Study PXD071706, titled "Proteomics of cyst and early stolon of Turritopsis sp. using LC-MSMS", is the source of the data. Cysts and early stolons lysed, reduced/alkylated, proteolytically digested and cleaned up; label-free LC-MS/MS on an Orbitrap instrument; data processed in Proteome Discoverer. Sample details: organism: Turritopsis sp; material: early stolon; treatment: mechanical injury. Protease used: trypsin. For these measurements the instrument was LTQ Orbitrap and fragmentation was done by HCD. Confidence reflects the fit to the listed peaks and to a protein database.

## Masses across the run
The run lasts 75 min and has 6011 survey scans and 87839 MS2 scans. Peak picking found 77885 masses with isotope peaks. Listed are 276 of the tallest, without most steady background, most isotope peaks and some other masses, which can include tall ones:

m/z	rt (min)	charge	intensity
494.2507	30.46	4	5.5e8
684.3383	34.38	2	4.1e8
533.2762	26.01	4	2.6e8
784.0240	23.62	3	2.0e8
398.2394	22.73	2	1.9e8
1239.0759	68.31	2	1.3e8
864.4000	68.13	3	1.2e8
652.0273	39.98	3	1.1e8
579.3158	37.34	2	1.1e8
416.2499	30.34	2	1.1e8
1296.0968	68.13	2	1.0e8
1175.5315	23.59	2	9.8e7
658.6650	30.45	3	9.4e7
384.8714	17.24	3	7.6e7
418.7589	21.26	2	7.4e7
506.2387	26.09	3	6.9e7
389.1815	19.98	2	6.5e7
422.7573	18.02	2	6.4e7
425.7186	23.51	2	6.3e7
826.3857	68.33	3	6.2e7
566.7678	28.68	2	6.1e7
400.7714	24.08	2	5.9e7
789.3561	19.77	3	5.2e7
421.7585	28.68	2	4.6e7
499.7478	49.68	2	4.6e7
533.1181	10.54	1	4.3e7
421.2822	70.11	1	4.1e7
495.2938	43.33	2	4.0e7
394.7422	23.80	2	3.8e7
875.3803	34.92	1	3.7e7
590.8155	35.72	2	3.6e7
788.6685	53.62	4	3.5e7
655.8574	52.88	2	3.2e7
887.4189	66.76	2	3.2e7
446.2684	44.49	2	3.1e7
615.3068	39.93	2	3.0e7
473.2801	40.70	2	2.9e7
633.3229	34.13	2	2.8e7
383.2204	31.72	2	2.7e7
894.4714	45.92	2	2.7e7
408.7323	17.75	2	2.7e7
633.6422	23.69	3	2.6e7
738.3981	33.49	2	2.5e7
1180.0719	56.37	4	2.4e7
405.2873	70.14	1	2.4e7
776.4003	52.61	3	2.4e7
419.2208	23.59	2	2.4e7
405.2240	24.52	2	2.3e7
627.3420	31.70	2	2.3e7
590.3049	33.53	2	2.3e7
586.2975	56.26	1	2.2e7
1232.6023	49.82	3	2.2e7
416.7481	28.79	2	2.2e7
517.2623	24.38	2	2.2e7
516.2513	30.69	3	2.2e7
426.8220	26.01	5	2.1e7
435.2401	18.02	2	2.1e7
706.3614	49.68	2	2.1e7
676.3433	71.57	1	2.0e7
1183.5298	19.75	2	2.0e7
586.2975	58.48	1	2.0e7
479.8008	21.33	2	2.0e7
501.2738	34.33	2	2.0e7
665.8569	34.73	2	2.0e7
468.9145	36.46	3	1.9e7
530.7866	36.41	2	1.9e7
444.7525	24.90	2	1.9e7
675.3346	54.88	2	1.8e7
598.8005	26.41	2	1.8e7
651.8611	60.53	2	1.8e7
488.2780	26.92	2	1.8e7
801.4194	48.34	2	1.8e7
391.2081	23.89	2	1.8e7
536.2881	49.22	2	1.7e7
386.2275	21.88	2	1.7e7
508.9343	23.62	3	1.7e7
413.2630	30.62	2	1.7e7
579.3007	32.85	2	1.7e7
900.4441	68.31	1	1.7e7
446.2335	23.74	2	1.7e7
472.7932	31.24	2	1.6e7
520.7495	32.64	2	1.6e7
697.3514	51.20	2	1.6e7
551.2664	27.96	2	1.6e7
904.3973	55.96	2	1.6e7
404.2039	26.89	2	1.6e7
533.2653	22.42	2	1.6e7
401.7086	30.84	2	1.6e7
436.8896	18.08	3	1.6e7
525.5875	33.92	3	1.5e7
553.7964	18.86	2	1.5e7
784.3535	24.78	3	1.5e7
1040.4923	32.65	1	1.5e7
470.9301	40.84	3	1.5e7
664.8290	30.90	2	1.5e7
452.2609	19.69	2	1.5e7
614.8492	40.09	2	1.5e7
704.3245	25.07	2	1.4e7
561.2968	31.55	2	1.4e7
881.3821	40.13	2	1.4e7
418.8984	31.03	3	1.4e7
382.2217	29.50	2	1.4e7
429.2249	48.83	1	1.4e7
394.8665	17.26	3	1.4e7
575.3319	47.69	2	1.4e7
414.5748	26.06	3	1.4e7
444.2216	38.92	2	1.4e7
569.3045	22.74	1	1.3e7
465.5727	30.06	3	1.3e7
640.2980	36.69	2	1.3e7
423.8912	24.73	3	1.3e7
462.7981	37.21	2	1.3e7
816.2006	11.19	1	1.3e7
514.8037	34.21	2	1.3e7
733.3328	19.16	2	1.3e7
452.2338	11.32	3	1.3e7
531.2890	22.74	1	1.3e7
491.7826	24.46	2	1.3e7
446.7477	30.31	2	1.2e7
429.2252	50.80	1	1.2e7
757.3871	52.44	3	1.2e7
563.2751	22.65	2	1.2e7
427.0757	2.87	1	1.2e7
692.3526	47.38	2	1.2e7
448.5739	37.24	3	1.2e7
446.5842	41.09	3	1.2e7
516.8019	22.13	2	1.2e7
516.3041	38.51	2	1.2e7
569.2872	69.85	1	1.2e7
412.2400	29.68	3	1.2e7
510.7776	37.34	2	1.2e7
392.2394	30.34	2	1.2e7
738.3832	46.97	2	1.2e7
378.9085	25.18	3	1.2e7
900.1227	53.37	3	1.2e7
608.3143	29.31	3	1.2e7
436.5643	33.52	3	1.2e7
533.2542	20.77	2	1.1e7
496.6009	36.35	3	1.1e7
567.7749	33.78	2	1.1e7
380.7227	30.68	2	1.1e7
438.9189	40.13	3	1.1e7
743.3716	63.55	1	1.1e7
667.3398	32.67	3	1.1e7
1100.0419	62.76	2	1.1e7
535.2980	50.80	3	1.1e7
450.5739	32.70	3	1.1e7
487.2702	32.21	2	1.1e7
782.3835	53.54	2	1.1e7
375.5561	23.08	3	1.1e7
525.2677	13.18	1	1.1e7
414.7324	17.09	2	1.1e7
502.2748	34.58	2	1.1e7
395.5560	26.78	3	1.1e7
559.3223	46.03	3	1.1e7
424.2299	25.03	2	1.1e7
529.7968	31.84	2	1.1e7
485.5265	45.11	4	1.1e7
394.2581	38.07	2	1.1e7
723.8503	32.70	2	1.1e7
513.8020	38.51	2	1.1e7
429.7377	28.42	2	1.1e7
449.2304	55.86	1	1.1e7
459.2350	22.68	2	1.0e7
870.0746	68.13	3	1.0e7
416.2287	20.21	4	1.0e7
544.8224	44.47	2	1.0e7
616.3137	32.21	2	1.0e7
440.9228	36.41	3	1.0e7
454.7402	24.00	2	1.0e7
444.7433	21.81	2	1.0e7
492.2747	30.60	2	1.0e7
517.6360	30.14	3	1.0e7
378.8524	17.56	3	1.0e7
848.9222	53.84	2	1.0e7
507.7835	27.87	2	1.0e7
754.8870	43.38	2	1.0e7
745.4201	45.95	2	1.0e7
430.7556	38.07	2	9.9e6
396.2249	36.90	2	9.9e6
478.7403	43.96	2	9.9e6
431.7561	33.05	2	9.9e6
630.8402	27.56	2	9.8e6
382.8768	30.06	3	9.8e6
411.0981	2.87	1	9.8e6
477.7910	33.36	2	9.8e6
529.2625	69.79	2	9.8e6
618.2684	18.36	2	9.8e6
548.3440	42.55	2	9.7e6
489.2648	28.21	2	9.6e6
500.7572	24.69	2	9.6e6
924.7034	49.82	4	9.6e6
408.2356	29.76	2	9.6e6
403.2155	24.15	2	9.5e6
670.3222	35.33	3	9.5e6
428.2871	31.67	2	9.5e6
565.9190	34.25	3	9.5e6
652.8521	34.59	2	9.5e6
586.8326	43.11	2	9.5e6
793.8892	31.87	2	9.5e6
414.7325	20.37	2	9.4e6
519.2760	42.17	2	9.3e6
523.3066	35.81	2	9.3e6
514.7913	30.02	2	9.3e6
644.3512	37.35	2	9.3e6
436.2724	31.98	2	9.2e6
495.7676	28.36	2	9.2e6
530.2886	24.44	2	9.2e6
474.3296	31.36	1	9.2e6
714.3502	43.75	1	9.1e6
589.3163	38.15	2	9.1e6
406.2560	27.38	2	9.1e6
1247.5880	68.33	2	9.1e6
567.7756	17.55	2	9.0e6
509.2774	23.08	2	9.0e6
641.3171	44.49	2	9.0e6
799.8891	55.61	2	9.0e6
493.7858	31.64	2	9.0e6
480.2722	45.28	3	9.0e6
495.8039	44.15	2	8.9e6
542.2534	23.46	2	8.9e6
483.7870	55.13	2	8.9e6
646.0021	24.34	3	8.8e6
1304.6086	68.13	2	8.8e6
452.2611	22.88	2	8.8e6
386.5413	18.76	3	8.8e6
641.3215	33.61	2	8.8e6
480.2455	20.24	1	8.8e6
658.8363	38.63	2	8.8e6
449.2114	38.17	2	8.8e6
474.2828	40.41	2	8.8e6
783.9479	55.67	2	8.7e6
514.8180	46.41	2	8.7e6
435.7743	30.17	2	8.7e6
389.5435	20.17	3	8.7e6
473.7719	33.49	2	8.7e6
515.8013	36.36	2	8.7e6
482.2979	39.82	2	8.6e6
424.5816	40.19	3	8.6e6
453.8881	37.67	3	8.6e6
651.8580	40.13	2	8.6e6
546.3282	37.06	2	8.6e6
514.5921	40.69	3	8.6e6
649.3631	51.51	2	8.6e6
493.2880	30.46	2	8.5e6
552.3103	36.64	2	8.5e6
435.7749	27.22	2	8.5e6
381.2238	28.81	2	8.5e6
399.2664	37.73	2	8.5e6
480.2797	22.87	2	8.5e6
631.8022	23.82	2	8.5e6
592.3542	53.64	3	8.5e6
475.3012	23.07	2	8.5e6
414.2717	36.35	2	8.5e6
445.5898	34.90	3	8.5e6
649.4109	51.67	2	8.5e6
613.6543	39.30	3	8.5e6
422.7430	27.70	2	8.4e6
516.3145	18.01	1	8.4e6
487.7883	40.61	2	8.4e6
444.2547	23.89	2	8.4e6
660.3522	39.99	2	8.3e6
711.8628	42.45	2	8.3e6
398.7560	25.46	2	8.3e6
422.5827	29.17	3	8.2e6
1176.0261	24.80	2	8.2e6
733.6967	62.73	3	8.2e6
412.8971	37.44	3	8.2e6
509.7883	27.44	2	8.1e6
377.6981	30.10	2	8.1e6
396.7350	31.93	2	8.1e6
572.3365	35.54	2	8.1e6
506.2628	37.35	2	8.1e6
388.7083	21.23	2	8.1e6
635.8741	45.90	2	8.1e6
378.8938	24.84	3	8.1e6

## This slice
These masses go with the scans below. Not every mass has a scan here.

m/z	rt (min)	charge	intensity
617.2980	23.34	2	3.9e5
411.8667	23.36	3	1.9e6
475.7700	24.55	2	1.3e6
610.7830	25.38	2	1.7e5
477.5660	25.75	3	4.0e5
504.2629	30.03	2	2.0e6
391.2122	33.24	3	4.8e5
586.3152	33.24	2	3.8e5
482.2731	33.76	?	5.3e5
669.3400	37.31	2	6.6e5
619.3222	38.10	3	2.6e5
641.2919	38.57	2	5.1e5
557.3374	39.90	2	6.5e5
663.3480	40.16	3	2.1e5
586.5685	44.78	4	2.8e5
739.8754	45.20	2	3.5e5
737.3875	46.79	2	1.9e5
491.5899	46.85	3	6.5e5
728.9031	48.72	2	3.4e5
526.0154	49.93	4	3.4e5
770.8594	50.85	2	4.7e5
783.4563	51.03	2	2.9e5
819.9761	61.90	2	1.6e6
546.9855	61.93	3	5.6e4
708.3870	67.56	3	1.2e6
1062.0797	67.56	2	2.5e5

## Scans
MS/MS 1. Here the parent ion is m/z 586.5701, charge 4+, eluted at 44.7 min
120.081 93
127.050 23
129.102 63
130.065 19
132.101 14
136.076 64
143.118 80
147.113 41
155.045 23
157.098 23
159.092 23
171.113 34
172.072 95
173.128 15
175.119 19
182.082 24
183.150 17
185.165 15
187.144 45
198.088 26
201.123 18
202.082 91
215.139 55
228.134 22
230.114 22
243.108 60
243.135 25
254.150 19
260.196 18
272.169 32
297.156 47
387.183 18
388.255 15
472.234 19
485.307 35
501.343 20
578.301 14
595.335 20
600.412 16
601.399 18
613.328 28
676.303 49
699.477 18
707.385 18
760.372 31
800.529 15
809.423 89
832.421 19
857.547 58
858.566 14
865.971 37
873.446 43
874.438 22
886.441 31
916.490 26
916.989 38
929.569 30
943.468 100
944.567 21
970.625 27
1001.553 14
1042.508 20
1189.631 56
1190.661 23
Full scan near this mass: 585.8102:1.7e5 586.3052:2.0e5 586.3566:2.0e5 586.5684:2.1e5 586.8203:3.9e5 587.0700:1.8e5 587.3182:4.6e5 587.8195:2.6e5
What it could be:
* GNAVGLTLGFSHPVEHELPAGIK (confidence 0.99)
Peak assignments:
120.081 93 Imm-F
127.050 23 ?
129.102 63 y1-H2O
130.065 19 ?
132.101 14 ?
136.076 64 ?
143.118 80 ?
147.113 41 y1
155.045 23 b2-NH3
157.098 23 ?
159.092 23 ?
171.113 34 ?
172.072 95 b2
173.128 15 ?
175.119 19 ?
182.082 24 ?
183.150 17 ?
185.165 15 ?
187.144 45 ?
198.088 26 ?
201.123 18 ?
202.082 91 ?
215.139 55 ?
228.134 22 int(AVG)
230.114 22 ?
243.108 60 b3
243.135 25 ?
254.150 19 ?
260.196 18 y2
272.169 32 ?
297.156 47 ?
387.183 18 ?
388.255 15 y4
472.234 19 ?
485.307 35 y5
501.343 20 ?
578.301 14 ?
595.335 20 y11++
600.412 16 ?
601.399 18 ?
613.328 28 b7
676.303 49 ?
699.477 18 ?
707.385 18 y13++
760.372 31 ?
800.529 15 ?
809.423 89 y15++
832.421 19 ?
857.547 58 ?
858.566 14 ?
865.971 37 y16++
873.446 43 ?
874.438 22 ?
886.441 31 ?
916.490 26 y17++
916.989 38 y17++ isotope
929.569 30 ?
943.468 100 ?
944.567 21 ?
970.625 27 ?
1001.553 14 y19++
1042.508 20 ?
1189.631 56 ?
1190.661 23 ?

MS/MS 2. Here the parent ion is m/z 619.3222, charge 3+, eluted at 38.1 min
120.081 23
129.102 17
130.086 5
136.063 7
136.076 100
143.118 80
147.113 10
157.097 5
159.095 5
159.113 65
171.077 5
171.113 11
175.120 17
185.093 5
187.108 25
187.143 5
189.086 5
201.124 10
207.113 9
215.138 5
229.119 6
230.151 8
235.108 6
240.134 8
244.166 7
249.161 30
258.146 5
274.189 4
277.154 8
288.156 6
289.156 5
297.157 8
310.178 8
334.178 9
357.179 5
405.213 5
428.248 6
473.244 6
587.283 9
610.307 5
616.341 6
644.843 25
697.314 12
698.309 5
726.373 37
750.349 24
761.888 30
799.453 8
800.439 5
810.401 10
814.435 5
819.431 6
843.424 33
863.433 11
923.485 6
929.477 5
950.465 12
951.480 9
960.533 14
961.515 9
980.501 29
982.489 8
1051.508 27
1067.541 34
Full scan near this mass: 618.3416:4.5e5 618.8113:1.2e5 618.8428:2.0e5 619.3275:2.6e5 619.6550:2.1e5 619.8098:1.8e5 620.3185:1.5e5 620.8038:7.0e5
What it could be:
* GIYAYGFERPSAIQQR (confidence 0.90)
Peak assignments:
120.081 23 Imm-F
129.102 17 ?
130.086 5 ?
136.063 7 ?
136.076 100 Imm-Y
143.118 80 a2
147.113 10 ?
157.097 5 int(PS-CO)
159.095 5 ?
159.113 65 ?
171.077 5 ?
171.113 11 b2
175.120 17 y1
185.093 5 int(PS)
187.108 25 ?
187.143 5 ?
189.086 5 ?
201.124 10 ?
207.113 9 int(YA-CO)
215.138 5 ?
229.119 6 ?
230.151 8 ?
235.108 6 int(YA)
240.134 8 ?
244.166 7 ?
249.161 30 int(IY-CO)
258.146 5 ?
274.189 4 ?
277.154 8 int(IY)
288.156 6 ?
289.156 5 ?
297.157 8 ?
310.178 8 ?
334.178 9 b3
357.179 5 ?
405.213 5 b4
428.248 6 ?
473.244 6 ?
587.283 9 ?
610.307 5 ?
616.341 6 y10++
644.843 25 y11++
697.314 12 ?
698.309 5 ?
726.373 37 y12++
750.349 24 ?
761.888 30 y13++
799.453 8 y7
800.439 5 ?
810.401 10 ?
814.435 5 ?
819.431 6 ?
843.424 33 y14++
863.433 11 ?
923.485 6 ?
929.477 5 ?
950.465 12 ?
951.480 9 ?
960.533 14 ?
961.515 9 ?
980.501 29 ?
982.489 8 ?
1051.508 27 ?
1067.541 34 y9-NH3

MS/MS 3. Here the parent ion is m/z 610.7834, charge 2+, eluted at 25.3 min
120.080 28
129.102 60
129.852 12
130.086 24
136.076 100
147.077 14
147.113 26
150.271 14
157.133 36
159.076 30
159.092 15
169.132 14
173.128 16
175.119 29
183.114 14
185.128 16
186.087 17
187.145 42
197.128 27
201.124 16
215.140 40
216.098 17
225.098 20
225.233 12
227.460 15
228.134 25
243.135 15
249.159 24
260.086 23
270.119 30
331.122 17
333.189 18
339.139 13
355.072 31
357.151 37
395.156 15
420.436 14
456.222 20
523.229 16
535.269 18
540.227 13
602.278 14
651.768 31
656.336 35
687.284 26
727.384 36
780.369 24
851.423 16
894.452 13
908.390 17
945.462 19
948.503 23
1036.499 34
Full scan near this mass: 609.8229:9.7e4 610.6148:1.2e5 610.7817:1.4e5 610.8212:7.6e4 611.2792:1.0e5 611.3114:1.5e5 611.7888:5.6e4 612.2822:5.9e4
What it could be:
* ASGDYATVVSHN (confidence 0.99)
Peak assignments:
120.080 28 ?
129.102 60 ?
129.852 12 ?
130.086 24 ?
136.076 100 Imm-Y
147.077 14 ?
147.113 26 ?
150.271 14 ?
157.133 36 ?
159.076 30 b2
159.092 15 ?
169.132 14 ?
173.128 16 ?
175.119 29 ?
183.114 14 ?
185.128 16 ?
186.087 17 ?
187.145 42 ?
197.128 27 ?
201.124 16 ?
215.140 40 ?
216.098 17 b3
225.098 20 ?
225.233 12 ?
227.460 15 ?
228.134 25 ?
243.135 15 ?
249.159 24 ?
260.086 23 int(SGD)
270.119 30 y2
331.122 17 b4
333.189 18 ?
339.139 13 y3-H2O
355.072 31 ?
357.151 37 y3
395.156 15 ?
420.436 14 ?
456.222 20 y4
523.229 16 y10-NH3++
535.269 18 ?
540.227 13 ?
602.278 14 ?
651.768 31 ?
656.336 35 y6
687.284 26 ?
727.384 36 ?
780.369 24 ?
851.423 16 ?
894.452 13 ?
908.390 17 ?
945.462 19 ?
948.503 23 ?
1036.499 34 ?

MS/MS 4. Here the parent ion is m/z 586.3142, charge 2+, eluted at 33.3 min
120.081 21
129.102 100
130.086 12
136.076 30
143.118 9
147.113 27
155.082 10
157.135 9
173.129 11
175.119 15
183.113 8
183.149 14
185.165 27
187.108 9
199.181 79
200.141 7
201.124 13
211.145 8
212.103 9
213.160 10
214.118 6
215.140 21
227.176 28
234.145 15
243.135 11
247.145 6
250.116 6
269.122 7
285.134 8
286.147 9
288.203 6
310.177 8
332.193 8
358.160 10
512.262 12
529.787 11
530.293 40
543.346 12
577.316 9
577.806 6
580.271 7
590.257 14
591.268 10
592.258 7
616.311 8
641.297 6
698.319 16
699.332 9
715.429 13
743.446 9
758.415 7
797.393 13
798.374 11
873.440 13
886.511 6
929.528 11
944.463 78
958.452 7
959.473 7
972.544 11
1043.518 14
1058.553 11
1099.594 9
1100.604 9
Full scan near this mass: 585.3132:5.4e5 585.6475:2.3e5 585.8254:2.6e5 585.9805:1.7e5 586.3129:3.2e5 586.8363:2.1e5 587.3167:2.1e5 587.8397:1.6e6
What it could be:
* KVFVGEFMSK (confidence 0.99)
Peak assignments:
120.081 21 Imm-F
129.102 100 y1-H2O
130.086 12 y1-NH3
136.076 30 ?
143.118 9 ?
147.113 27 y1
155.082 10 ?
157.135 9 ?
173.129 11 ?
175.119 15 ?
183.113 8 ?
183.149 14 ?
185.165 27 ?
187.108 9 ?
199.181 79 ?
200.141 7 ?
201.124 13 ?
211.145 8 b2-NH3
212.103 9 ?
213.160 10 ?
214.118 6 ?
215.140 21 ?
227.176 28 ?
234.145 15 y2
243.135 11 ?
247.145 6 ?
250.116 6 ?
269.122 7 ?
285.134 8 ?
286.147 9 ?
288.203 6 ?
310.177 8 ?
332.193 8 ?
358.160 10 ?
512.262 12 y4
529.787 11 ?
530.293 40 ?
543.346 12 ?
577.316 9 precursor-H2O++
577.806 6 precursor-NH3++
580.271 7 ?
590.257 14 ?
591.268 10 ?
592.258 7 ?
616.311 8 ?
641.297 6 y5
698.319 16 y6
699.332 9 ?
715.429 13 ?
743.446 9 ?
758.415 7 ?
797.393 13 y7
798.374 11 ?
873.440 13 ?
886.511 6 ?
929.528 11 ?
944.463 78 y8
958.452 7 ?
959.473 7 ?
972.544 11 ?
1043.518 14 y9
1058.553 11 ?
1099.594 9 ?
1100.604 9 ?

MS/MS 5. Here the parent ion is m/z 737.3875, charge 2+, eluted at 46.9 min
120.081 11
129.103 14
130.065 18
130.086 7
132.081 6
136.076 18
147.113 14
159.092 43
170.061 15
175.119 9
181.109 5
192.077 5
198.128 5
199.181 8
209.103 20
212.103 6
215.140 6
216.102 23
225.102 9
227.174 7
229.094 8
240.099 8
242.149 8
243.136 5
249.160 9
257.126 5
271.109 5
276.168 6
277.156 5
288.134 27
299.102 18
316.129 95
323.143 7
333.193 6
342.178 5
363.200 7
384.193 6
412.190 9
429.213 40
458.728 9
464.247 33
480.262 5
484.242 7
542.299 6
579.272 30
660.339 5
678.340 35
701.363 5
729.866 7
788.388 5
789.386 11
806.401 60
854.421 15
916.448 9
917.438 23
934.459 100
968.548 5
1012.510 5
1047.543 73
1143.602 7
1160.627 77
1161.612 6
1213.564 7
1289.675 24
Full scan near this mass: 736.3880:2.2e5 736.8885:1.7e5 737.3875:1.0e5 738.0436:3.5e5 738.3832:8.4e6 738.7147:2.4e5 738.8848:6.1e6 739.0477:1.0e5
What it could be:
* AHNLTEDVIFWK as its M+1 isotope (confidence 0.75)
Peak assignments:
120.081 11 Imm-F
129.103 14 y1-H2O
130.065 18 ?
130.086 7 y1-NH3
132.081 6 ?
136.076 18 ?
147.113 14 y1
159.092 43 Imm-W
170.061 15 ?
175.119 9 ?
181.109 5 a2
192.077 5 ?
198.128 5 ?
199.181 8 ?
209.103 20 b2
212.103 6 ?
215.140 6 ?
216.102 23 ?
225.102 9 ?
227.174 7 ?
229.094 8 ?
240.099 8 ?
242.149 8 ?
243.136 5 ?
249.160 9 ?
257.126 5 ?
271.109 5 ?
276.168 6 ?
277.156 5 ?
288.134 27 ?
299.102 18 ?
316.129 95 ?
323.143 7 b3
333.193 6 y2
342.178 5 ?
363.200 7 ?
384.193 6 ?
412.190 9 ?
429.213 40 ?
458.728 9 ?
464.247 33 ?
480.262 5 y3
484.242 7 ?
542.299 6 ?
579.272 30 ?
660.339 5 ?
678.340 35 ?
701.363 5 y11++
729.866 7 ?
788.388 5 ?
789.386 11 ?
806.401 60 ?
854.421 15 ?
916.448 9 ?
917.438 23 ?
934.459 100 ?
968.548 5 ?
1012.510 5 ?
1047.543 73 ?
1143.602 7 ?
1160.627 77 ?
1161.612 6 ?
1213.564 7 ?
1289.675 24 ?

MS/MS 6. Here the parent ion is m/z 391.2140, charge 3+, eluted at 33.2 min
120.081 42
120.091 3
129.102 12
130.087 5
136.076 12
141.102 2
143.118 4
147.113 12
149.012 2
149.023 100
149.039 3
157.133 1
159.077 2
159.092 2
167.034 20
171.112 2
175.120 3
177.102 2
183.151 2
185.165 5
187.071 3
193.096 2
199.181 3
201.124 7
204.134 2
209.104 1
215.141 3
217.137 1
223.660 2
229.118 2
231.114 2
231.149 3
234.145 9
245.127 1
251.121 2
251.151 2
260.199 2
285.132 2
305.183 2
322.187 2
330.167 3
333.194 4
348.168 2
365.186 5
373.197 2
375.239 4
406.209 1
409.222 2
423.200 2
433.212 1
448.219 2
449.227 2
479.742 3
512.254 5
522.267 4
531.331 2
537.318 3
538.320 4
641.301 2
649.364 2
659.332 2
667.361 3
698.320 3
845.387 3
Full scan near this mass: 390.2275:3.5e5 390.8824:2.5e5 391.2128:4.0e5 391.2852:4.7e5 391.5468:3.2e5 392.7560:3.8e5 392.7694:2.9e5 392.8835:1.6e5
The same neutral mass as scan 4, in a different charge state and at about the same time. Shared peaks include scan 4's y1, y2, y4, y5 and y6.
What it could be:
* KVFVGEFMSK (confidence 0.99)
Peak assignments:
120.081 42 Imm-F
120.091 3 ?
129.102 12 y1-H2O
130.087 5 y1-NH3
136.076 12 ?
141.102 2 ?
143.118 4 ?
147.113 12 y1
149.012 2 ?
149.023 100 ?
149.039 3 ?
157.133 1 ?
159.077 2 ?
159.092 2 ?
167.034 20 ?
171.112 2 ?
175.120 3 ?
177.102 2 ?
183.151 2 ?
185.165 5 ?
187.071 3 ?
193.096 2 ?
199.181 3 ?
201.124 7 ?
204.134 2 ?
209.104 1 ?
215.141 3 ?
217.137 1 ?
223.660 2 ?
229.118 2 ?
231.114 2 ?
231.149 3 ?
234.145 9 y2
245.127 1 ?
251.121 2 ?
251.151 2 ?
260.199 2 ?
285.132 2 ?
305.183 2 ?
322.187 2 ?
330.167 3 ?
333.194 4 ?
348.168 2 ?
365.186 5 y3
373.197 2 ?
375.239 4 b3
406.209 1 ?
409.222 2 ?
423.200 2 ?
433.212 1 int(FVGE)
448.219 2 ?
449.227 2 ?
479.742 3 ?
512.254 5 y4
522.267 4 y9++
531.331 2 b5
537.318 3 ?
538.320 4 ?
641.301 2 y5
649.364 2 ?
659.332 2 ?
667.361 3 ?
698.320 3 y6
845.387 3 ?

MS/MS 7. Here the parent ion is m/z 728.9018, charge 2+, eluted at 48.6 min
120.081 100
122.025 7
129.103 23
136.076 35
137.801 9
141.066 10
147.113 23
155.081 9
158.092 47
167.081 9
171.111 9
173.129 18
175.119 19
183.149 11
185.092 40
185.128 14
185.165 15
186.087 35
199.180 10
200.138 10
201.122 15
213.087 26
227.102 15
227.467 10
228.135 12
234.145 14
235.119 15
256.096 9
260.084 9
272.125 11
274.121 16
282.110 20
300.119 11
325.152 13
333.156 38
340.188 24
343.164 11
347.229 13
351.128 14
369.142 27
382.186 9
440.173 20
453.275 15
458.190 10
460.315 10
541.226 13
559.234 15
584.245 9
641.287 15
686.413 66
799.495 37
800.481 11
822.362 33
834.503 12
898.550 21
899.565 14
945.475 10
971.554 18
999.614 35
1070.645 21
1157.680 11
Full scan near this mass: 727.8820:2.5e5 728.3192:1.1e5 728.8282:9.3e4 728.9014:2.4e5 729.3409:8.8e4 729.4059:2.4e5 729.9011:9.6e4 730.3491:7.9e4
What it could be:
* DPSSATVLPEIISK (confidence 0.99)
Peak assignments:
120.081 100 ?
122.025 7 ?
129.103 23 y1-H2O
136.076 35 ?
137.801 9 ?
141.066 10 ?
147.113 23 y1
155.081 9 ?
158.092 47 ?
167.081 9 ?
171.111 9 ?
173.129 18 ?
175.119 19 ?
183.149 11 ?
185.092 40 a2
185.128 14 ?
185.165 15 ?
186.087 35 ?
199.180 10 ?
200.138 10 ?
201.122 15 ?
213.087 26 b2
227.102 15 ?
227.467 10 ?
228.135 12 ?
234.145 14 y2
235.119 15 ?
256.096 9 ?
260.084 9 ?
272.125 11 a3
274.121 16 ?
282.110 20 b3-H2O
300.119 11 b3
325.152 13 ?
333.156 38 ?
340.188 24 int(LPE)
343.164 11 int(PSSA)
347.229 13 y3
351.128 14 ?
369.142 27 b4-H2O
382.186 9 ?
440.173 20 b5-H2O
453.275 15 int(LPEI)
458.190 10 b5
460.315 10 y4
541.226 13 b6-H2O
559.234 15 b6
584.245 9 ?
641.287 15 ?
686.413 66 y6
799.495 37 y7
800.481 11 ?
822.362 33 ?
834.503 12 ?
898.550 21 y8
899.565 14 ?
945.475 10 ?
971.554 18 ?
999.614 35 y9
1070.645 21 y10
1157.680 11 y11

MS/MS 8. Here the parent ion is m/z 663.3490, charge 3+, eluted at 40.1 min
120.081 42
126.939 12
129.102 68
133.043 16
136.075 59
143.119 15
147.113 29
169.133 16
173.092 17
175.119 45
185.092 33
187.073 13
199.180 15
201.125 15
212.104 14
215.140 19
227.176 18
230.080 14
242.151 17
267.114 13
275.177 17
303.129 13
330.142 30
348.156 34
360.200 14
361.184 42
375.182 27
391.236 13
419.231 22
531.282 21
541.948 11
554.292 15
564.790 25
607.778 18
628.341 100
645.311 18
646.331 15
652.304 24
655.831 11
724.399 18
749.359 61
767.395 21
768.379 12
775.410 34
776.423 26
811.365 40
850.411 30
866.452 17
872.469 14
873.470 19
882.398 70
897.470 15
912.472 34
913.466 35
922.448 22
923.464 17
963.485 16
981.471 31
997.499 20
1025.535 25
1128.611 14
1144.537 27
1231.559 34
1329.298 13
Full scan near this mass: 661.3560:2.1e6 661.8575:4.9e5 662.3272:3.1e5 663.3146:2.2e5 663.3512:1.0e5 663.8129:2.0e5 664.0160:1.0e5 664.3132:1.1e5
What it could be:
* AGVKPE(+14.02)QMGIITPYEGQR (confidence 0.80)
Peak assignments:
120.081 42 ?
126.939 12 ?
129.102 68 ?
133.043 16 ?
136.075 59 Imm-Y
143.119 15 ?
147.113 29 ?
169.133 16 ?
173.092 17 ?
175.119 45 y1
185.092 33 ?
187.073 13 ?
199.180 15 ?
201.125 15 ?
212.104 14 ?
215.140 19 ?
227.176 18 ?
230.080 14 ?
242.151 17 ?
267.114 13 ?
275.177 17 ?
303.129 13 ?
330.142 30 ?
348.156 34 ?
360.200 14 y3
361.184 42 ?
375.182 27 y6++
391.236 13 ?
419.231 22 ?
531.282 21 ?
541.948 11 ?
554.292 15 ?
564.790 25 ?
607.778 18 ?
628.341 100 ?
645.311 18 ?
646.331 15 ?
652.304 24 y5
655.831 11 ?
724.399 18 b7
749.359 61 y6
767.395 21 ?
768.379 12 y13++
775.410 34 ?
776.423 26 ?
811.365 40 ?
850.411 30 y7
866.452 17 ?
872.469 14 ?
873.470 19 ?
882.398 70 ?
897.470 15 ?
912.472 34 b9
913.466 35 ?
922.448 22 ?
923.464 17 ?
963.485 16 y8
981.471 31 ?
997.499 20 ?
1025.535 25 b10
1128.611 14 ?
1144.537 27 ?
1231.559 34 ?
1329.298 13 ?

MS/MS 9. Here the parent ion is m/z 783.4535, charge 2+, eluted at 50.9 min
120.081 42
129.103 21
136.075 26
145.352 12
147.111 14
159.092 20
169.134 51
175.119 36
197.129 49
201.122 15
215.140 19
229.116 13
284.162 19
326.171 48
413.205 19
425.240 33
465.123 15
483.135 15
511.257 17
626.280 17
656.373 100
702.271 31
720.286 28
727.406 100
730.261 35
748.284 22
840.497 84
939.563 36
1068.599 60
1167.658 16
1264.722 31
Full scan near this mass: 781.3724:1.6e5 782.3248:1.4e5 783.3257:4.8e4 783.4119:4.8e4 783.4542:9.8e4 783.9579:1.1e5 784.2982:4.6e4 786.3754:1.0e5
What it could be:
* LTSPVEVIAPGVIDR (confidence 0.99)
Peak assignments:
120.081 42 ?
129.103 21 ?
136.075 26 ?
145.352 12 ?
147.111 14 ?
159.092 20 ?
169.134 51 ?
175.119 36 y1
197.129 49 b2-H2O
201.122 15 ?
215.140 19 b2
229.116 13 ?
284.162 19 b3-H2O
326.171 48 int(PVE)
413.205 19 int(SPVE)
425.240 33 int(PVEV)
465.123 15 ?
483.135 15 ?
511.257 17 ?
626.280 17 ?
656.373 100 y6
702.271 31 ?
720.286 28 ?
727.406 100 y7
730.261 35 ?
748.284 22 ?
840.497 84 y8
939.563 36 y9
1068.599 60 y10
1167.658 16 y11
1264.722 31 y12

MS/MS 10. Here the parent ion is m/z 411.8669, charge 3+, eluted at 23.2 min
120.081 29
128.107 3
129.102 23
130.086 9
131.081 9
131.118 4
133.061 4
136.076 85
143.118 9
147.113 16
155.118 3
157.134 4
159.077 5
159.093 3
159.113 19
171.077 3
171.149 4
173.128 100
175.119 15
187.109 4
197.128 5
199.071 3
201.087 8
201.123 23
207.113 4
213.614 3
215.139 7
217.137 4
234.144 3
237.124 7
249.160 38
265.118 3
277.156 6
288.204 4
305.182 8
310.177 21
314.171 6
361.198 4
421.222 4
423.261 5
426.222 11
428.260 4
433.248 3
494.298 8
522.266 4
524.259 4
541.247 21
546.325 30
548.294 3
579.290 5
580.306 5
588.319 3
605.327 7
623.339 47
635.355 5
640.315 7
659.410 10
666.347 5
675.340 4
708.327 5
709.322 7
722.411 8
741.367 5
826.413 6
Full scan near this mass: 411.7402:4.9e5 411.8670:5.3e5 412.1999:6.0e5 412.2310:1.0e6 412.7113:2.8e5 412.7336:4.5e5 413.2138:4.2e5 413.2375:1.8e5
What it could be:
* ESIYTVDGGHR (confidence 0.50)
* ESLYTVDGGHR (confidence 0.50)
Peak assignments for the leading candidate:
120.081 29 ?
128.107 3 ?
129.102 23 ?
130.086 9 ?
131.081 9 ?
131.118 4 ?
133.061 4 ?
136.076 85 Imm-Y
143.118 9 ?
147.113 16 ?
155.118 3 ?
157.134 4 ?
159.077 5 ?
159.093 3 ?
159.113 19 ?
171.077 3 ?
171.149 4 ?
173.128 100 ?
175.119 15 y1
187.109 4 ?
197.128 5 ?
199.071 3 b2-H2O
201.087 8 ?
201.123 23 ?
207.113 4 ?
213.614 3 y4++
215.139 7 ?
217.137 4 ?
234.144 3 ?
237.124 7 ?
249.160 38 ?
265.118 3 ?
277.156 6 ?
288.204 4 ?
305.182 8 ?
310.177 21 ?
314.171 6 ?
361.198 4 ?
421.222 4 ?
423.261 5 ?
426.222 11 y4
428.260 4 ?
433.248 3 ?
494.298 8 ?
522.266 4 ?
524.259 4 ?
541.247 21 y5
546.325 30 ?
548.294 3 ?
579.290 5 ?
580.306 5 ?
588.319 3 ?
605.327 7 ?
623.339 47 ?
635.355 5 ?
640.315 7 y6
659.410 10 ?
666.347 5 ?
675.340 4 b6-H2O
708.327 5 ?
709.322 7 ?
722.411 8 ?
741.367 5 y7
826.413 6 ?

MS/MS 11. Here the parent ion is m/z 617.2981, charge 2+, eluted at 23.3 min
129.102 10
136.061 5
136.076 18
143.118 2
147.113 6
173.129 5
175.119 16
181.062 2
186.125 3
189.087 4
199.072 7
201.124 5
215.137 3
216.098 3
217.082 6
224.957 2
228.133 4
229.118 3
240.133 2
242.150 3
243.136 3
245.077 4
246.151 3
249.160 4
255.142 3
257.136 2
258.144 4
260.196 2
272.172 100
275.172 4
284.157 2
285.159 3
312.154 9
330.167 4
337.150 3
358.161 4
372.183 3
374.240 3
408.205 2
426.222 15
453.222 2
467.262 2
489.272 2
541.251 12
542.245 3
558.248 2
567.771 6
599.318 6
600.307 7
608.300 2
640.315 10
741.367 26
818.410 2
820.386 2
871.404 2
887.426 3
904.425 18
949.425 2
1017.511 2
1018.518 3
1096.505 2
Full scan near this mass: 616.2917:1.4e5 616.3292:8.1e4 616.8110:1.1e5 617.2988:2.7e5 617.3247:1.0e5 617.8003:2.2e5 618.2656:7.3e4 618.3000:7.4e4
What it could be:
* ESIYTVDGGHR (confidence 0.50)
* ESLYTVDGGHR (confidence 0.50)
Peak assignments for the leading candidate:
129.102 10 ?
136.061 5 ?
136.076 18 Imm-Y
143.118 2 ?
147.113 6 ?
173.129 5 ?
175.119 16 y1
181.062 2 ?
186.125 3 ?
189.087 4 a2
199.072 7 b2-H2O
201.124 5 ?
215.137 3 ?
216.098 3 ?
217.082 6 b2
224.957 2 ?
228.133 4 ?
229.118 3 ?
240.133 2 ?
242.150 3 ?
243.136 3 ?
245.077 4 ?
246.151 3 ?
249.160 4 ?
255.142 3 ?
257.136 2 ?
258.144 4 ?
260.196 2 ?
272.172 100 ?
275.172 4 ?
284.157 2 ?
285.159 3 ?
312.154 9 b3-H2O
330.167 4 b3
337.150 3 ?
358.161 4 ?
372.183 3 ?
374.240 3 ?
408.205 2 ?
426.222 15 y4
453.222 2 ?
467.262 2 ?
489.272 2 ?
541.251 12 y5
542.245 3 ?
558.248 2 ?
567.771 6 ?
599.318 6 ?
600.307 7 ?
608.300 2 precursor-H2O++
640.315 10 y6
741.367 26 y7
818.410 2 ?
820.386 2 ?
871.404 2 ?
887.426 3 ?
904.425 18 y8
949.425 2 ?
1017.511 2 y9
1018.518 3 ?
1096.505 2 ?

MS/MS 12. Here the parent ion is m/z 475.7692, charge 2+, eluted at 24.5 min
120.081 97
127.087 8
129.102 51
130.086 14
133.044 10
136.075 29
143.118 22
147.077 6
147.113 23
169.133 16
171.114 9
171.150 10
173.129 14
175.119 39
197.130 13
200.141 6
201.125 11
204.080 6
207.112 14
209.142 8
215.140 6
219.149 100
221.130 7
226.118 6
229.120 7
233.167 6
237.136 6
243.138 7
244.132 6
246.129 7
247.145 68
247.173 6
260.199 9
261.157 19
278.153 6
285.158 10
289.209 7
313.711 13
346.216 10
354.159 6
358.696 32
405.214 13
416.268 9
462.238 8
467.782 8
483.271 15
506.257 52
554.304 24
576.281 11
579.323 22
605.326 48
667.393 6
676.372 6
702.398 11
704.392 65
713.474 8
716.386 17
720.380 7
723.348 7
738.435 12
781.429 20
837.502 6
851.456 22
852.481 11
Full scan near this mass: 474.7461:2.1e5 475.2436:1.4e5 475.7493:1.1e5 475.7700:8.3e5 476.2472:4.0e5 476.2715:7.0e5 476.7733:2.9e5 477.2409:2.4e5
What it could be:
* VFVVTGSNK (confidence 0.99)
Peak assignments:
120.081 97 Imm-F
127.087 8 ?
129.102 51 y1-H2O
130.086 14 y1-NH3
133.044 10 ?
136.075 29 ?
143.118 22 ?
147.077 6 ?
147.113 23 y1
169.133 16 ?
171.114 9 ?
171.150 10 ?
173.129 14 int(VT-CO)
175.119 39 ?
197.130 13 ?
200.141 6 ?
201.125 11 int(VT)
204.080 6 ?
207.112 14 ?
209.142 8 ?
215.140 6 ?
219.149 100 a2
221.130 7 ?
226.118 6 ?
229.120 7 ?
233.167 6 ?
237.136 6 ?
243.138 7 ?
244.132 6 y2-NH3
246.129 7 ?
247.145 68 b2
247.173 6 ?
260.199 9 ?
261.157 19 y2
278.153 6 ?
285.158 10 ?
289.209 7 ?
313.711 13 ?
346.216 10 b3
354.159 6 ?
358.696 32 ?
405.214 13 y4
416.268 9 ?
462.238 8 ?
467.782 8 ?
483.271 15 ?
506.257 52 y5
554.304 24 ?
576.281 11 ?
579.323 22 ?
605.326 48 y6
667.393 6 ?
676.372 6 ?
702.398 11 ?
704.392 65 y7
713.474 8 ?
716.386 17 ?
720.380 7 ?
723.348 7 ?
738.435 12 ?
781.429 20 ?
837.502 6 ?
851.456 22 y8
852.481 11 ?

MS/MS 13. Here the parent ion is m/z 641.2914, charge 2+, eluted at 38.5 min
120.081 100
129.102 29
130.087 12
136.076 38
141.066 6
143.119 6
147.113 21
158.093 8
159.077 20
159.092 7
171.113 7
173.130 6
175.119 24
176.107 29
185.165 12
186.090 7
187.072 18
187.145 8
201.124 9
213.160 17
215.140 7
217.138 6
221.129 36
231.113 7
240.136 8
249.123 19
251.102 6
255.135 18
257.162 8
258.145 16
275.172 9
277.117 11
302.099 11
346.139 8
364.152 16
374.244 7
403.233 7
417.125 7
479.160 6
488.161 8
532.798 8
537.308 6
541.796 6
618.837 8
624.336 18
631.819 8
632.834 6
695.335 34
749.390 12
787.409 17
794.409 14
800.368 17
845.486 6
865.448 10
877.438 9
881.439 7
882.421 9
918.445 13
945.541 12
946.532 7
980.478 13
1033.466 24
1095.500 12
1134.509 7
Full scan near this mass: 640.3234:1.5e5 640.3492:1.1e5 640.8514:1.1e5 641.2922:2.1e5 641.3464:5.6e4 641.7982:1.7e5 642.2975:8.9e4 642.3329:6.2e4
What it could be:
* DADDAVYELDR (confidence 0.90)
Peak assignments:
120.081 100 ?
129.102 29 ?
130.087 12 ?
136.076 38 Imm-Y
141.066 6 ?
143.119 6 ?
147.113 21 ?
158.093 8 y1-NH3
159.077 20 a2
159.092 7 ?
171.113 7 ?
173.130 6 ?
175.119 24 y1
176.107 29 ?
185.165 12 ?
186.090 7 ?
187.072 18 b2
187.145 8 ?
201.124 9 ?
213.160 17 ?
215.140 7 ?
217.138 6 ?
221.129 36 ?
231.113 7 ?
240.136 8 ?
249.123 19 ?
251.102 6 ?
255.135 18 ?
257.162 8 ?
258.145 16 ?
275.172 9 ?
277.117 11 ?
302.099 11 b3
346.139 8 ?
364.152 16 ?
374.244 7 ?
403.233 7 y3
417.125 7 b4
479.160 6 ?
488.161 8 b5
532.798 8 ?
537.308 6 ?
541.796 6 ?
618.837 8 ?
624.336 18 ?
631.819 8 ?
632.834 6 ?
695.335 34 y5
749.390 12 ?
787.409 17 ?
794.409 14 y6
800.368 17 ?
845.486 6 ?
865.448 10 y7
877.438 9 ?
881.439 7 ?
882.421 9 ?
918.445 13 ?
945.541 12 ?
946.532 7 ?
980.478 13 y8
1033.466 24 ?
1095.500 12 y9
1134.509 7 ?

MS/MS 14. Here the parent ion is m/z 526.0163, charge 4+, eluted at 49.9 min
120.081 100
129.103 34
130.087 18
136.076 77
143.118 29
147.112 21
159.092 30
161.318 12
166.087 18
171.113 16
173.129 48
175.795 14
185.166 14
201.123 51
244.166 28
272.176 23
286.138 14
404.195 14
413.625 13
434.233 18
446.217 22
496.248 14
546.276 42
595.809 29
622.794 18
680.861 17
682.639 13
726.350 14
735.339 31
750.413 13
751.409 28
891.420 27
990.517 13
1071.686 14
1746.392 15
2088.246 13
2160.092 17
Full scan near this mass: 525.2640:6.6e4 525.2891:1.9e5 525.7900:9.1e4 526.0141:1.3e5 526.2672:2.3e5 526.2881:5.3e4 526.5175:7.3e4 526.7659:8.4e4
What it could be:
* YLDMFAGIVTVGVGHC(+57.02)HPK (confidence 0.90)
Peak assignments:
120.081 100 Imm-F
129.103 34 y1-H2O
130.087 18 y1-NH3
136.076 77 Imm-Y
143.118 29 int(GI-CO)
147.112 21 y1
159.092 30 ?
161.318 12 ?
166.087 18 ?
171.113 16 int(GI)
173.129 48 int(VT-CO)
175.795 14 ?
185.166 14 ?
201.123 51 int(VT)
244.166 28 y2
272.176 23 ?
286.138 14 ?
404.195 14 ?
413.625 13 ?
434.233 18 ?
446.217 22 y8++
496.248 14 ?
546.276 42 y10++
595.809 29 y11++
622.794 18 ?
680.861 17 y13++
682.639 13 ?
726.350 14 ?
735.339 31 y6
750.413 13 ?
751.409 28 ?
891.420 27 y8
990.517 13 ?
1071.686 14 ?
1746.392 15 ?
2088.246 13 ?
2160.092 17 ?

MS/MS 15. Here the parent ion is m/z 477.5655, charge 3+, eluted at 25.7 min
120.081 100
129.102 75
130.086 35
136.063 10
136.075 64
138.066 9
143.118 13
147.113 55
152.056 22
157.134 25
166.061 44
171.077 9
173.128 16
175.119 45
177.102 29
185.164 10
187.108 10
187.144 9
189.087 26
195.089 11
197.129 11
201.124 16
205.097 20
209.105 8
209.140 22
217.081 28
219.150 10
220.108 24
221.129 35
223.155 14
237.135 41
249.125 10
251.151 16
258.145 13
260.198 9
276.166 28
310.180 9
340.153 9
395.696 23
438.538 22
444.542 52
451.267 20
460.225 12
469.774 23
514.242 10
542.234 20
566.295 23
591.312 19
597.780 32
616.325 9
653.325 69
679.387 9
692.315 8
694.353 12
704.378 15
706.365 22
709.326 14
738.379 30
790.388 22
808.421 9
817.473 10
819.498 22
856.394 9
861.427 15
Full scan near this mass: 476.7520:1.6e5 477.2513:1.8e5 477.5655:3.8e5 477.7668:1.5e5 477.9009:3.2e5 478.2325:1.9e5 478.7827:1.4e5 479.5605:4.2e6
What it could be:
* VHGFEAHSDYLR (confidence 0.99)
Peak assignments:
120.081 100 Imm-F
129.102 75 ?
130.086 35 ?
136.063 10 ?
136.075 64 Imm-Y
138.066 9 ?
143.118 13 ?
147.113 55 ?
152.056 22 ?
157.134 25 ?
166.061 44 ?
171.077 9 ?
173.128 16 ?
175.119 45 y1
177.102 29 ?
185.164 10 ?
187.108 10 ?
187.144 9 ?
189.087 26 ?
195.089 11 ?
197.129 11 ?
201.124 16 ?
205.097 20 ?
209.105 8 ?
209.140 22 a2
217.081 28 ?
219.150 10 ?
220.108 24 ?
221.129 35 ?
223.155 14 ?
237.135 41 b2
249.125 10 ?
251.151 16 ?
258.145 13 ?
260.198 9 ?
276.166 28 ?
310.180 9 ?
340.153 9 ?
395.696 23 y6++
438.538 22 ?
444.542 52 y11+++
451.267 20 y3
460.225 12 ?
469.774 23 ?
514.242 10 ?
542.234 20 ?
566.295 23 y4
591.312 19 ?
597.780 32 y10++
616.325 9 ?
653.325 69 y5
679.387 9 ?
692.315 8 ?
694.353 12 ?
704.378 15 ?
706.365 22 ?
709.326 14 ?
738.379 30 ?
790.388 22 y6
808.421 9 ?
817.473 10 ?
819.498 22 ?
856.394 9 ?
861.427 15 y7

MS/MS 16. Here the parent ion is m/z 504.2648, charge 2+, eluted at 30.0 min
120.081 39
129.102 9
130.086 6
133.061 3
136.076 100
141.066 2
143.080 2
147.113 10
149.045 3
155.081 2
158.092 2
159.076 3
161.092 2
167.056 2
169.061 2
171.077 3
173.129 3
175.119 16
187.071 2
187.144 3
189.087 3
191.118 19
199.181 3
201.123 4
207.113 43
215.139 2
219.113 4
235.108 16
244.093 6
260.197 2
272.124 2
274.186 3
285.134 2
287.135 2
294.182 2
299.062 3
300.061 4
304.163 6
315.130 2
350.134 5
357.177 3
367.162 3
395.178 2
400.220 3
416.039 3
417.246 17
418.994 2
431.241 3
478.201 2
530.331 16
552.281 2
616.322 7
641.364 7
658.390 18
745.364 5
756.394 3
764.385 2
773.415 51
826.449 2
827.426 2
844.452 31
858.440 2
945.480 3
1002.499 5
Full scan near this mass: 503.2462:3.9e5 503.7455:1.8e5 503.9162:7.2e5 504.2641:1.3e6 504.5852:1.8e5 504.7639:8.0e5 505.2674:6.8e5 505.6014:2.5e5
What it could be:
* YADQILER (confidence 0.99)
Peak assignments:
120.081 39 ?
129.102 9 ?
130.086 6 ?
133.061 3 ?
136.076 100 Imm-Y
141.066 2 ?
143.080 2 ?
147.113 10 ?
149.045 3 ?
155.081 2 ?
158.092 2 y1-NH3
159.076 3 int(AD-CO)
161.092 2 ?
167.056 2 ?
169.061 2 ?
171.077 3 ?
173.129 3 ?
175.119 16 y1
187.071 2 int(AD)
187.144 3 ?
189.087 3 ?
191.118 19 ?
199.181 3 ?
201.123 4 ?
207.113 43 a2
215.139 2 ?
219.113 4 ?
235.108 16 b2
244.093 6 int(DQ)
260.197 2 ?
272.124 2 ?
274.186 3 ?
285.134 2 ?
287.135 2 y2-NH3
294.182 2 ?
299.062 3 ?
300.061 4 ?
304.163 6 y2
315.130 2 int(ADQ)
350.134 5 b3
357.177 3 int(DQI)
367.162 3 ?
395.178 2 ?
400.220 3 y3-NH3
416.039 3 ?
417.246 17 y3
418.994 2 ?
431.241 3 ?
478.201 2 ?
530.331 16 y4
552.281 2 ?
616.322 7 ?
641.364 7 y5-NH3
658.390 18 y5
745.364 5 ?
756.394 3 y6-NH3
764.385 2 ?
773.415 51 y6
826.449 2 y7-H2O
827.426 2 y7-NH3
844.452 31 y7
858.440 2 ?
945.480 3 ?
1002.499 5 ?

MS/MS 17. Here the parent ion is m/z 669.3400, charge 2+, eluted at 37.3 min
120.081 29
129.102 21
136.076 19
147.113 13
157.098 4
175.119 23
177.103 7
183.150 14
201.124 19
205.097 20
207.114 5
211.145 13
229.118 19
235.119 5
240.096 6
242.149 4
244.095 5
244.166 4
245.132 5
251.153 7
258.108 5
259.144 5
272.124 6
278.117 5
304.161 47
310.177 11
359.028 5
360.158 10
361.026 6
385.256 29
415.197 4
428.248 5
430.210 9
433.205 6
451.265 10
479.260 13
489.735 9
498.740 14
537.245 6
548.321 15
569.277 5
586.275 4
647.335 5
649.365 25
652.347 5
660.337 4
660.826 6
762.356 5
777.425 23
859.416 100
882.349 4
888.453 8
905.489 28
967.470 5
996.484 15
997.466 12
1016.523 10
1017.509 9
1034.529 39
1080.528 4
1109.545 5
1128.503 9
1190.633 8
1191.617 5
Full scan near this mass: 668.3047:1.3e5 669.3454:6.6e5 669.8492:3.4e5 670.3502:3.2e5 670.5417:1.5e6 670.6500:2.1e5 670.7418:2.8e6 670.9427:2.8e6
What it could be:
* DLLHPSLEEER (confidence 0.99)
Peak assignments:
120.081 29 ?
129.102 21 ?
136.076 19 ?
147.113 13 ?
157.098 4 ?
175.119 23 y1
177.103 7 ?
183.150 14 ?
201.124 19 a2
205.097 20 ?
207.114 5 ?
211.145 13 ?
229.118 19 b2
235.119 5 int(HP)
240.096 6 ?
242.149 4 ?
244.095 5 ?
244.166 4 ?
245.132 5 ?
251.153 7 ?
258.108 5 ?
259.144 5 ?
272.124 6 ?
278.117 5 ?
304.161 47 y2
310.177 11 ?
359.028 5 ?
360.158 10 ?
361.026 6 ?
385.256 29 ?
415.197 4 y3-H2O
428.248 5 ?
430.210 9 y7++
433.205 6 y3
451.265 10 a4
479.260 13 b4
489.735 9 y8-H2O++
498.740 14 y8++
537.245 6 ?
548.321 15 ?
569.277 5 ?
586.275 4 ?
647.335 5 ?
649.365 25 ?
652.347 5 ?
660.337 4 precursor-H2O++
660.826 6 precursor-NH3++
762.356 5 y6
777.425 23 ?
859.416 100 y7
882.349 4 ?
888.453 8 ?
905.489 28 b8
967.470 5 ?
996.484 15 y8
997.466 12 ?
1016.523 10 b9-H2O
1017.509 9 ?
1034.529 39 b9
1080.528 4 ?
1109.545 5 y9
1128.503 9 ?
1190.633 8 ?
1191.617 5 ?

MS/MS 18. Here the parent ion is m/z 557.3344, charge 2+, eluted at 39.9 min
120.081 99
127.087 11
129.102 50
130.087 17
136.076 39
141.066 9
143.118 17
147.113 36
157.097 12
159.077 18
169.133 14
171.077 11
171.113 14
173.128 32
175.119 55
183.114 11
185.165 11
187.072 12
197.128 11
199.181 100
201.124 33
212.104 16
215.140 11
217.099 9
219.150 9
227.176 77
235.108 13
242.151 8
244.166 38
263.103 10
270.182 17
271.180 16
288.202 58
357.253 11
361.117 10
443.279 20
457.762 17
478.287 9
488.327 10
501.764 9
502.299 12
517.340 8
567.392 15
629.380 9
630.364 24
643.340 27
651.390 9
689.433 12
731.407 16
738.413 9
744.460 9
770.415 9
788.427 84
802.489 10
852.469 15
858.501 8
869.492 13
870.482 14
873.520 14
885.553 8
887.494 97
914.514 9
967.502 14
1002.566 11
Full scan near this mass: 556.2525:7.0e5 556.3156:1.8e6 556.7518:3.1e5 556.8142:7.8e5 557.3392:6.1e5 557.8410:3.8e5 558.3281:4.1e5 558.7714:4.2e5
What it could be:
* LLVGTQVDLR (confidence 0.85)
* IIVGTQVDLR (confidence 0.10)
Peak assignments for the leading candidate:
120.081 99 ?
127.087 11 ?
129.102 50 int(VG-CO)
130.087 17 ?
136.076 39 ?
141.066 9 int(GT-H2O)
143.118 17 ?
147.113 36 ?
157.097 12 int(VG)
159.077 18 int(GT)
169.133 14 ?
171.077 11 ?
171.113 14 ?
173.128 32 ?
175.119 55 y1
183.114 11 ?
185.165 11 ?
187.072 12 ?
197.128 11 ?
199.181 100 a2
201.124 33 ?
212.104 16 ?
215.140 11 ?
217.099 9 ?
219.150 9 ?
227.176 77 b2
235.108 13 ?
242.151 8 ?
244.166 38 ?
263.103 10 ?
270.182 17 int(LVG)
271.180 16 y2-NH3
288.202 58 y2
357.253 11 ?
361.117 10 ?
443.279 20 ?
457.762 17 ?
478.287 9 ?
488.327 10 ?
501.764 9 ?
502.299 12 y4
517.340 8 ?
567.392 15 ?
629.380 9 ?
630.364 24 y5
643.340 27 ?
651.390 9 ?
689.433 12 ?
731.407 16 y6
738.413 9 ?
744.460 9 ?
770.415 9 y7-H2O
788.427 84 y7
802.489 10 ?
852.469 15 ?
858.501 8 ?
869.492 13 y8-H2O
870.482 14 ?
873.520 14 ?
885.553 8 ?
887.494 97 y8
914.514 9 ?
967.502 14 ?
1002.566 11 ?

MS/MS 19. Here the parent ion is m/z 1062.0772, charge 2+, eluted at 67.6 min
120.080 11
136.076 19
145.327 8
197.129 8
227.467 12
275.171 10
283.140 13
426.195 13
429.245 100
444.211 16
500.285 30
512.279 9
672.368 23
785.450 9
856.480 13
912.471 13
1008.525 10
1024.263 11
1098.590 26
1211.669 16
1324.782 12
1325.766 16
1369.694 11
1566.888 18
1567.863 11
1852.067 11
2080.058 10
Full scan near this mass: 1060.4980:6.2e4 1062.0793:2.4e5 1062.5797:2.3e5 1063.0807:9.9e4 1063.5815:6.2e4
What it could be:
* GVTDAINQLLNQALTAAPGQK (confidence 0.99)
Peak assignments:
120.080 11 ?
136.076 19 ?
145.327 8 ?
197.129 8 ?
227.467 12 ?
275.171 10 y2
283.140 13 int(PGQ)
426.195 13 b5-H2O
429.245 100 y4
444.211 16 b5
500.285 30 y5
512.279 9 ?
672.368 23 y7
785.450 9 y8
856.480 13 y9
912.471 13 b9
1008.525 10 b10-NH3
1024.263 11 ?
1098.590 26 y11
1211.669 16 y12
1324.782 12 y13
1325.766 16 ?
1369.694 11 ?
1566.888 18 y15
1567.863 11 ?
1852.067 11 ?
2080.058 10 ?

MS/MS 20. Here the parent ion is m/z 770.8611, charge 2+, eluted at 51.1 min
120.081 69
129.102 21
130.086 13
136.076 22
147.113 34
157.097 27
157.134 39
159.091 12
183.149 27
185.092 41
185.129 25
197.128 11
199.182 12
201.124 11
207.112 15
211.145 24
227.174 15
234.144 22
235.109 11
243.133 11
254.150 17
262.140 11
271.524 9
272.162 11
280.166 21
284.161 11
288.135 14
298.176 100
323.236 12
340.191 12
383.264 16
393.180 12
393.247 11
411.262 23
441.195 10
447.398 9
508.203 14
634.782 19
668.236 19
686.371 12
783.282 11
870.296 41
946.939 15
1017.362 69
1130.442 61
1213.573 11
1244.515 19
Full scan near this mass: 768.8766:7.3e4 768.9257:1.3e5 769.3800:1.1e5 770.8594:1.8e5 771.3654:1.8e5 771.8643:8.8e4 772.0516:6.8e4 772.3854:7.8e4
What it could be: no peptide assigned

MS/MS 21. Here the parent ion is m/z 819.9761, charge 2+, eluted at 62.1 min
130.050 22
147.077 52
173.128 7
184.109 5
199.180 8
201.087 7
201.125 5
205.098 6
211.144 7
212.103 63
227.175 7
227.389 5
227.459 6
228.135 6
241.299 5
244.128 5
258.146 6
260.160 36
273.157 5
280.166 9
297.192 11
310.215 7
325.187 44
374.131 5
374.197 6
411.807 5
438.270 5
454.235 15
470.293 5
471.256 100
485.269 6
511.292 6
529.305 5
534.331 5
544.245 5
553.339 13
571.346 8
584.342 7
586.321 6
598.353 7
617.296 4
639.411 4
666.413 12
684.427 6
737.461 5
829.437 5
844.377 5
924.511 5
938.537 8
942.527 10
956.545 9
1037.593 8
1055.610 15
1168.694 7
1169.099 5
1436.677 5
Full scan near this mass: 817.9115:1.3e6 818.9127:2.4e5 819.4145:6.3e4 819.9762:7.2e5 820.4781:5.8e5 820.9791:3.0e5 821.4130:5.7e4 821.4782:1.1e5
What it could be:
* LLSGVTIASGGVLPNIQ (confidence 0.99)
Peak assignments:
130.050 22 y1-NH3
147.077 52 y1
173.128 7 int(LS-CO)
184.109 5 int(PN-CO)
199.180 8 a2
201.087 7 ?
201.125 5 int(LS)
205.098 6 ?
211.144 7 int(LP)
212.103 63 int(PN)
227.175 7 b2
227.389 5 ?
227.459 6 ?
228.135 6 int(NI)
241.299 5 ?
244.128 5 int(SGV)
258.146 6 int(LSG)
260.160 36 y2
273.157 5 ?
280.166 9 ?
297.192 11 ?
310.215 7 int(VLP)
325.187 44 int(LPN)
374.131 5 ?
374.197 6 y3
411.807 5 ?
438.270 5 int(LPNI)
454.235 15 y4-NH3
470.293 5 b5
471.256 100 y4
485.269 6 ?
511.292 6 ?
529.305 5 ?
534.331 5 ?
544.245 5 ?
553.339 13 b6-H2O
571.346 8 b6
584.342 7 y5
586.321 6 ?
598.353 7 ?
617.296 4 ?
639.411 4 ?
666.413 12 b7-H2O
684.427 6 b7
737.461 5 b8-H2O
829.437 5 ?
844.377 5 ?
924.511 5 ?
938.537 8 b11-H2O
942.527 10 ?
956.545 9 b11
1037.593 8 b12-H2O
1055.610 15 b12
1168.694 7 b13
1169.099 5 ?
1436.677 5 ?

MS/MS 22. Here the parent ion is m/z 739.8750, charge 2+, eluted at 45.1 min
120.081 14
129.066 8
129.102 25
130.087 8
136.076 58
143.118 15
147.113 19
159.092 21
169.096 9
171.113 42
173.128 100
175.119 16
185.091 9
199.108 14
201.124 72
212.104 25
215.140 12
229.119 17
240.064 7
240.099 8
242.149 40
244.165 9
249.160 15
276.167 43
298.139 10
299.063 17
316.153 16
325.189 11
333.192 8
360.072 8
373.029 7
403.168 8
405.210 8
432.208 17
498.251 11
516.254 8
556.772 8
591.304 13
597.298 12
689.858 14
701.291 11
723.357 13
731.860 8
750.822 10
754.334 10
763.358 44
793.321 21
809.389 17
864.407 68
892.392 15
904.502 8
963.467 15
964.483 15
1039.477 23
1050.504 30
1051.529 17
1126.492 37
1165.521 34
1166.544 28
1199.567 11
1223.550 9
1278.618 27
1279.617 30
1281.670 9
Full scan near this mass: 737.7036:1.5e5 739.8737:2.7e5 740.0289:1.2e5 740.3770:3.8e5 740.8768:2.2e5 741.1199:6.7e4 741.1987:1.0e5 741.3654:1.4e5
What it could be:
* TVLDSVTGDLSDTR (confidence 0.99)
Peak assignments:
120.081 14 ?
129.066 8 ?
129.102 25 ?
130.087 8 ?
136.076 58 ?
143.118 15 ?
147.113 19 ?
159.092 21 ?
169.096 9 ?
171.113 42 ?
173.128 100 a2
175.119 16 y1
185.091 9 ?
199.108 14 ?
201.124 72 b2
212.104 25 ?
215.140 12 ?
229.119 17 ?
240.064 7 ?
240.099 8 ?
242.149 40 ?
244.165 9 ?
249.160 15 ?
276.167 43 y2
298.139 10 ?
299.063 17 ?
316.153 16 ?
325.189 11 ?
333.192 8 ?
360.072 8 ?
373.029 7 ?
403.168 8 ?
405.210 8 ?
432.208 17 ?
498.251 11 b5-H2O
516.254 8 ?
556.772 8 ?
591.304 13 y5
597.298 12 ?
689.858 14 ?
701.291 11 ?
723.357 13 ?
731.860 8 ?
750.822 10 ?
754.334 10 ?
763.358 44 y7
793.321 21 ?
809.389 17 ?
864.407 68 y8
892.392 15 ?
904.502 8 ?
963.467 15 y9
964.483 15 ?
1039.477 23 ?
1050.504 30 y10
1051.529 17 ?
1126.492 37 ?
1165.521 34 y11
1166.544 28 ?
1199.567 11 ?
1223.550 9 ?
1278.618 27 y12
1279.617 30 y12 isotope
1281.670 9 ?
Further peaks fit a co-eluting peptide: GLAISFVSDEEDAK [z=2] - y1 147.113, b2 171.113, b3 242.149, y7 793.321, y8 892.392, y10 1126.492

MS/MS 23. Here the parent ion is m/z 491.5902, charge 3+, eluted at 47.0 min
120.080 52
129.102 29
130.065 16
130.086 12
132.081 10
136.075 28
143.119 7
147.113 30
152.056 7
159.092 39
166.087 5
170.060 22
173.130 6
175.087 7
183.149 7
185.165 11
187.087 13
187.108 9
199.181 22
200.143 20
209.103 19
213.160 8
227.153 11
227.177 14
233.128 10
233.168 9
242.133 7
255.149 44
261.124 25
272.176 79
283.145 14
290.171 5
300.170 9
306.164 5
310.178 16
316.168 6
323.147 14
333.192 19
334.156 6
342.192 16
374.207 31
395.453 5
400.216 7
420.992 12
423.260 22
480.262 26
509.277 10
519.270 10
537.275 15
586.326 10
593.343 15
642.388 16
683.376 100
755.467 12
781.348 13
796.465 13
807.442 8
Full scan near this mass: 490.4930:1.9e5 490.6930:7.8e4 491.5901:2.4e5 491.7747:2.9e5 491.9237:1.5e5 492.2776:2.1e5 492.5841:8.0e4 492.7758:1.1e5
What it could be:
* AHNLTEDVIFWK (confidence 0.99)
Peak assignments:
120.080 52 Imm-F
129.102 29 y1-H2O
130.065 16 ?
130.086 12 y1-NH3
132.081 10 ?
136.075 28 ?
143.119 7 ?
147.113 30 y1
152.056 7 ?
159.092 39 Imm-W
166.087 5 ?
170.060 22 ?
173.130 6 ?
175.087 7 ?
183.149 7 ?
185.165 11 ?
187.087 13 ?
187.108 9 ?
199.181 22 ?
200.143 20 ?
209.103 19 b2
213.160 8 ?
227.153 11 ?
227.177 14 ?
233.128 10 ?
233.168 9 ?
242.133 7 ?
255.149 44 ?
261.124 25 ?
272.176 79 ?
283.145 14 ?
290.171 5 ?
300.170 9 ?
306.164 5 ?
310.178 16 ?
316.168 6 y2-NH3
323.147 14 b3
333.192 19 y2
334.156 6 ?
342.192 16 ?
374.207 31 ?
395.453 5 ?
400.216 7 ?
420.992 12 ?
423.260 22 ?
480.262 26 y3
509.277 10 ?
519.270 10 y8++
537.275 15 b5
586.326 10 ?
593.343 15 y4
642.388 16 ?
683.376 100 ?
755.467 12 ?
781.348 13 b7
796.465 13 ?
807.442 8 y6

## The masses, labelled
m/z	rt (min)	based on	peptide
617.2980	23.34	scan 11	ESIYTVDGGHR (I or L uncertain)
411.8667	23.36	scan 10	ESIYTVDGGHR (I or L uncertain)
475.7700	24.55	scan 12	VFVVTGSNK
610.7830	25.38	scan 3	ASGDYATVVSHN
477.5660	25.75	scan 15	VHGFEAHSDYLR
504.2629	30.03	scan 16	YADQILER
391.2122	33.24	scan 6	KVFVGEFMSK
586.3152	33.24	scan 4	KVFVGEFMSK
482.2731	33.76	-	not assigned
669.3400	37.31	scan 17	DLLHPSLEEER
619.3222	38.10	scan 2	GIYAYGFERPSAIQQR
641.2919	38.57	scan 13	DADDAVYELDR
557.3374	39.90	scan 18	LLVGTQVDLR
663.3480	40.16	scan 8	AGVKPE(+14.02)QMGIITPYEGQR (uncertain)
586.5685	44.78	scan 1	GNAVGLTLGFSHPVEHELPAGIK
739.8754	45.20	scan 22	TVLDSVTGDLSDTR
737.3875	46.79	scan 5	AHNLTEDVIFWK as its M+1 isotope (uncertain)
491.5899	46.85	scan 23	AHNLTEDVIFWK
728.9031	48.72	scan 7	DPSSATVLPEIISK
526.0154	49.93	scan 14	YLDMFAGIVTVGVGHC(+57.02)HPK
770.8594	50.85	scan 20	not assigned
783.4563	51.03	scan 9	LTSPVEVIAPGVIDR
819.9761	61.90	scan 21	LLSGVTIASGGVLPNIQ
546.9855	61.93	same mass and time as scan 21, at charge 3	LLSGVTIASGGVLPNIQ
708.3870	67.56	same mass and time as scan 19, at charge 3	GVTDAINQLLNQALTAAPGQK
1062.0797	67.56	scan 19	GVTDAINQLLNQALTAAPGQK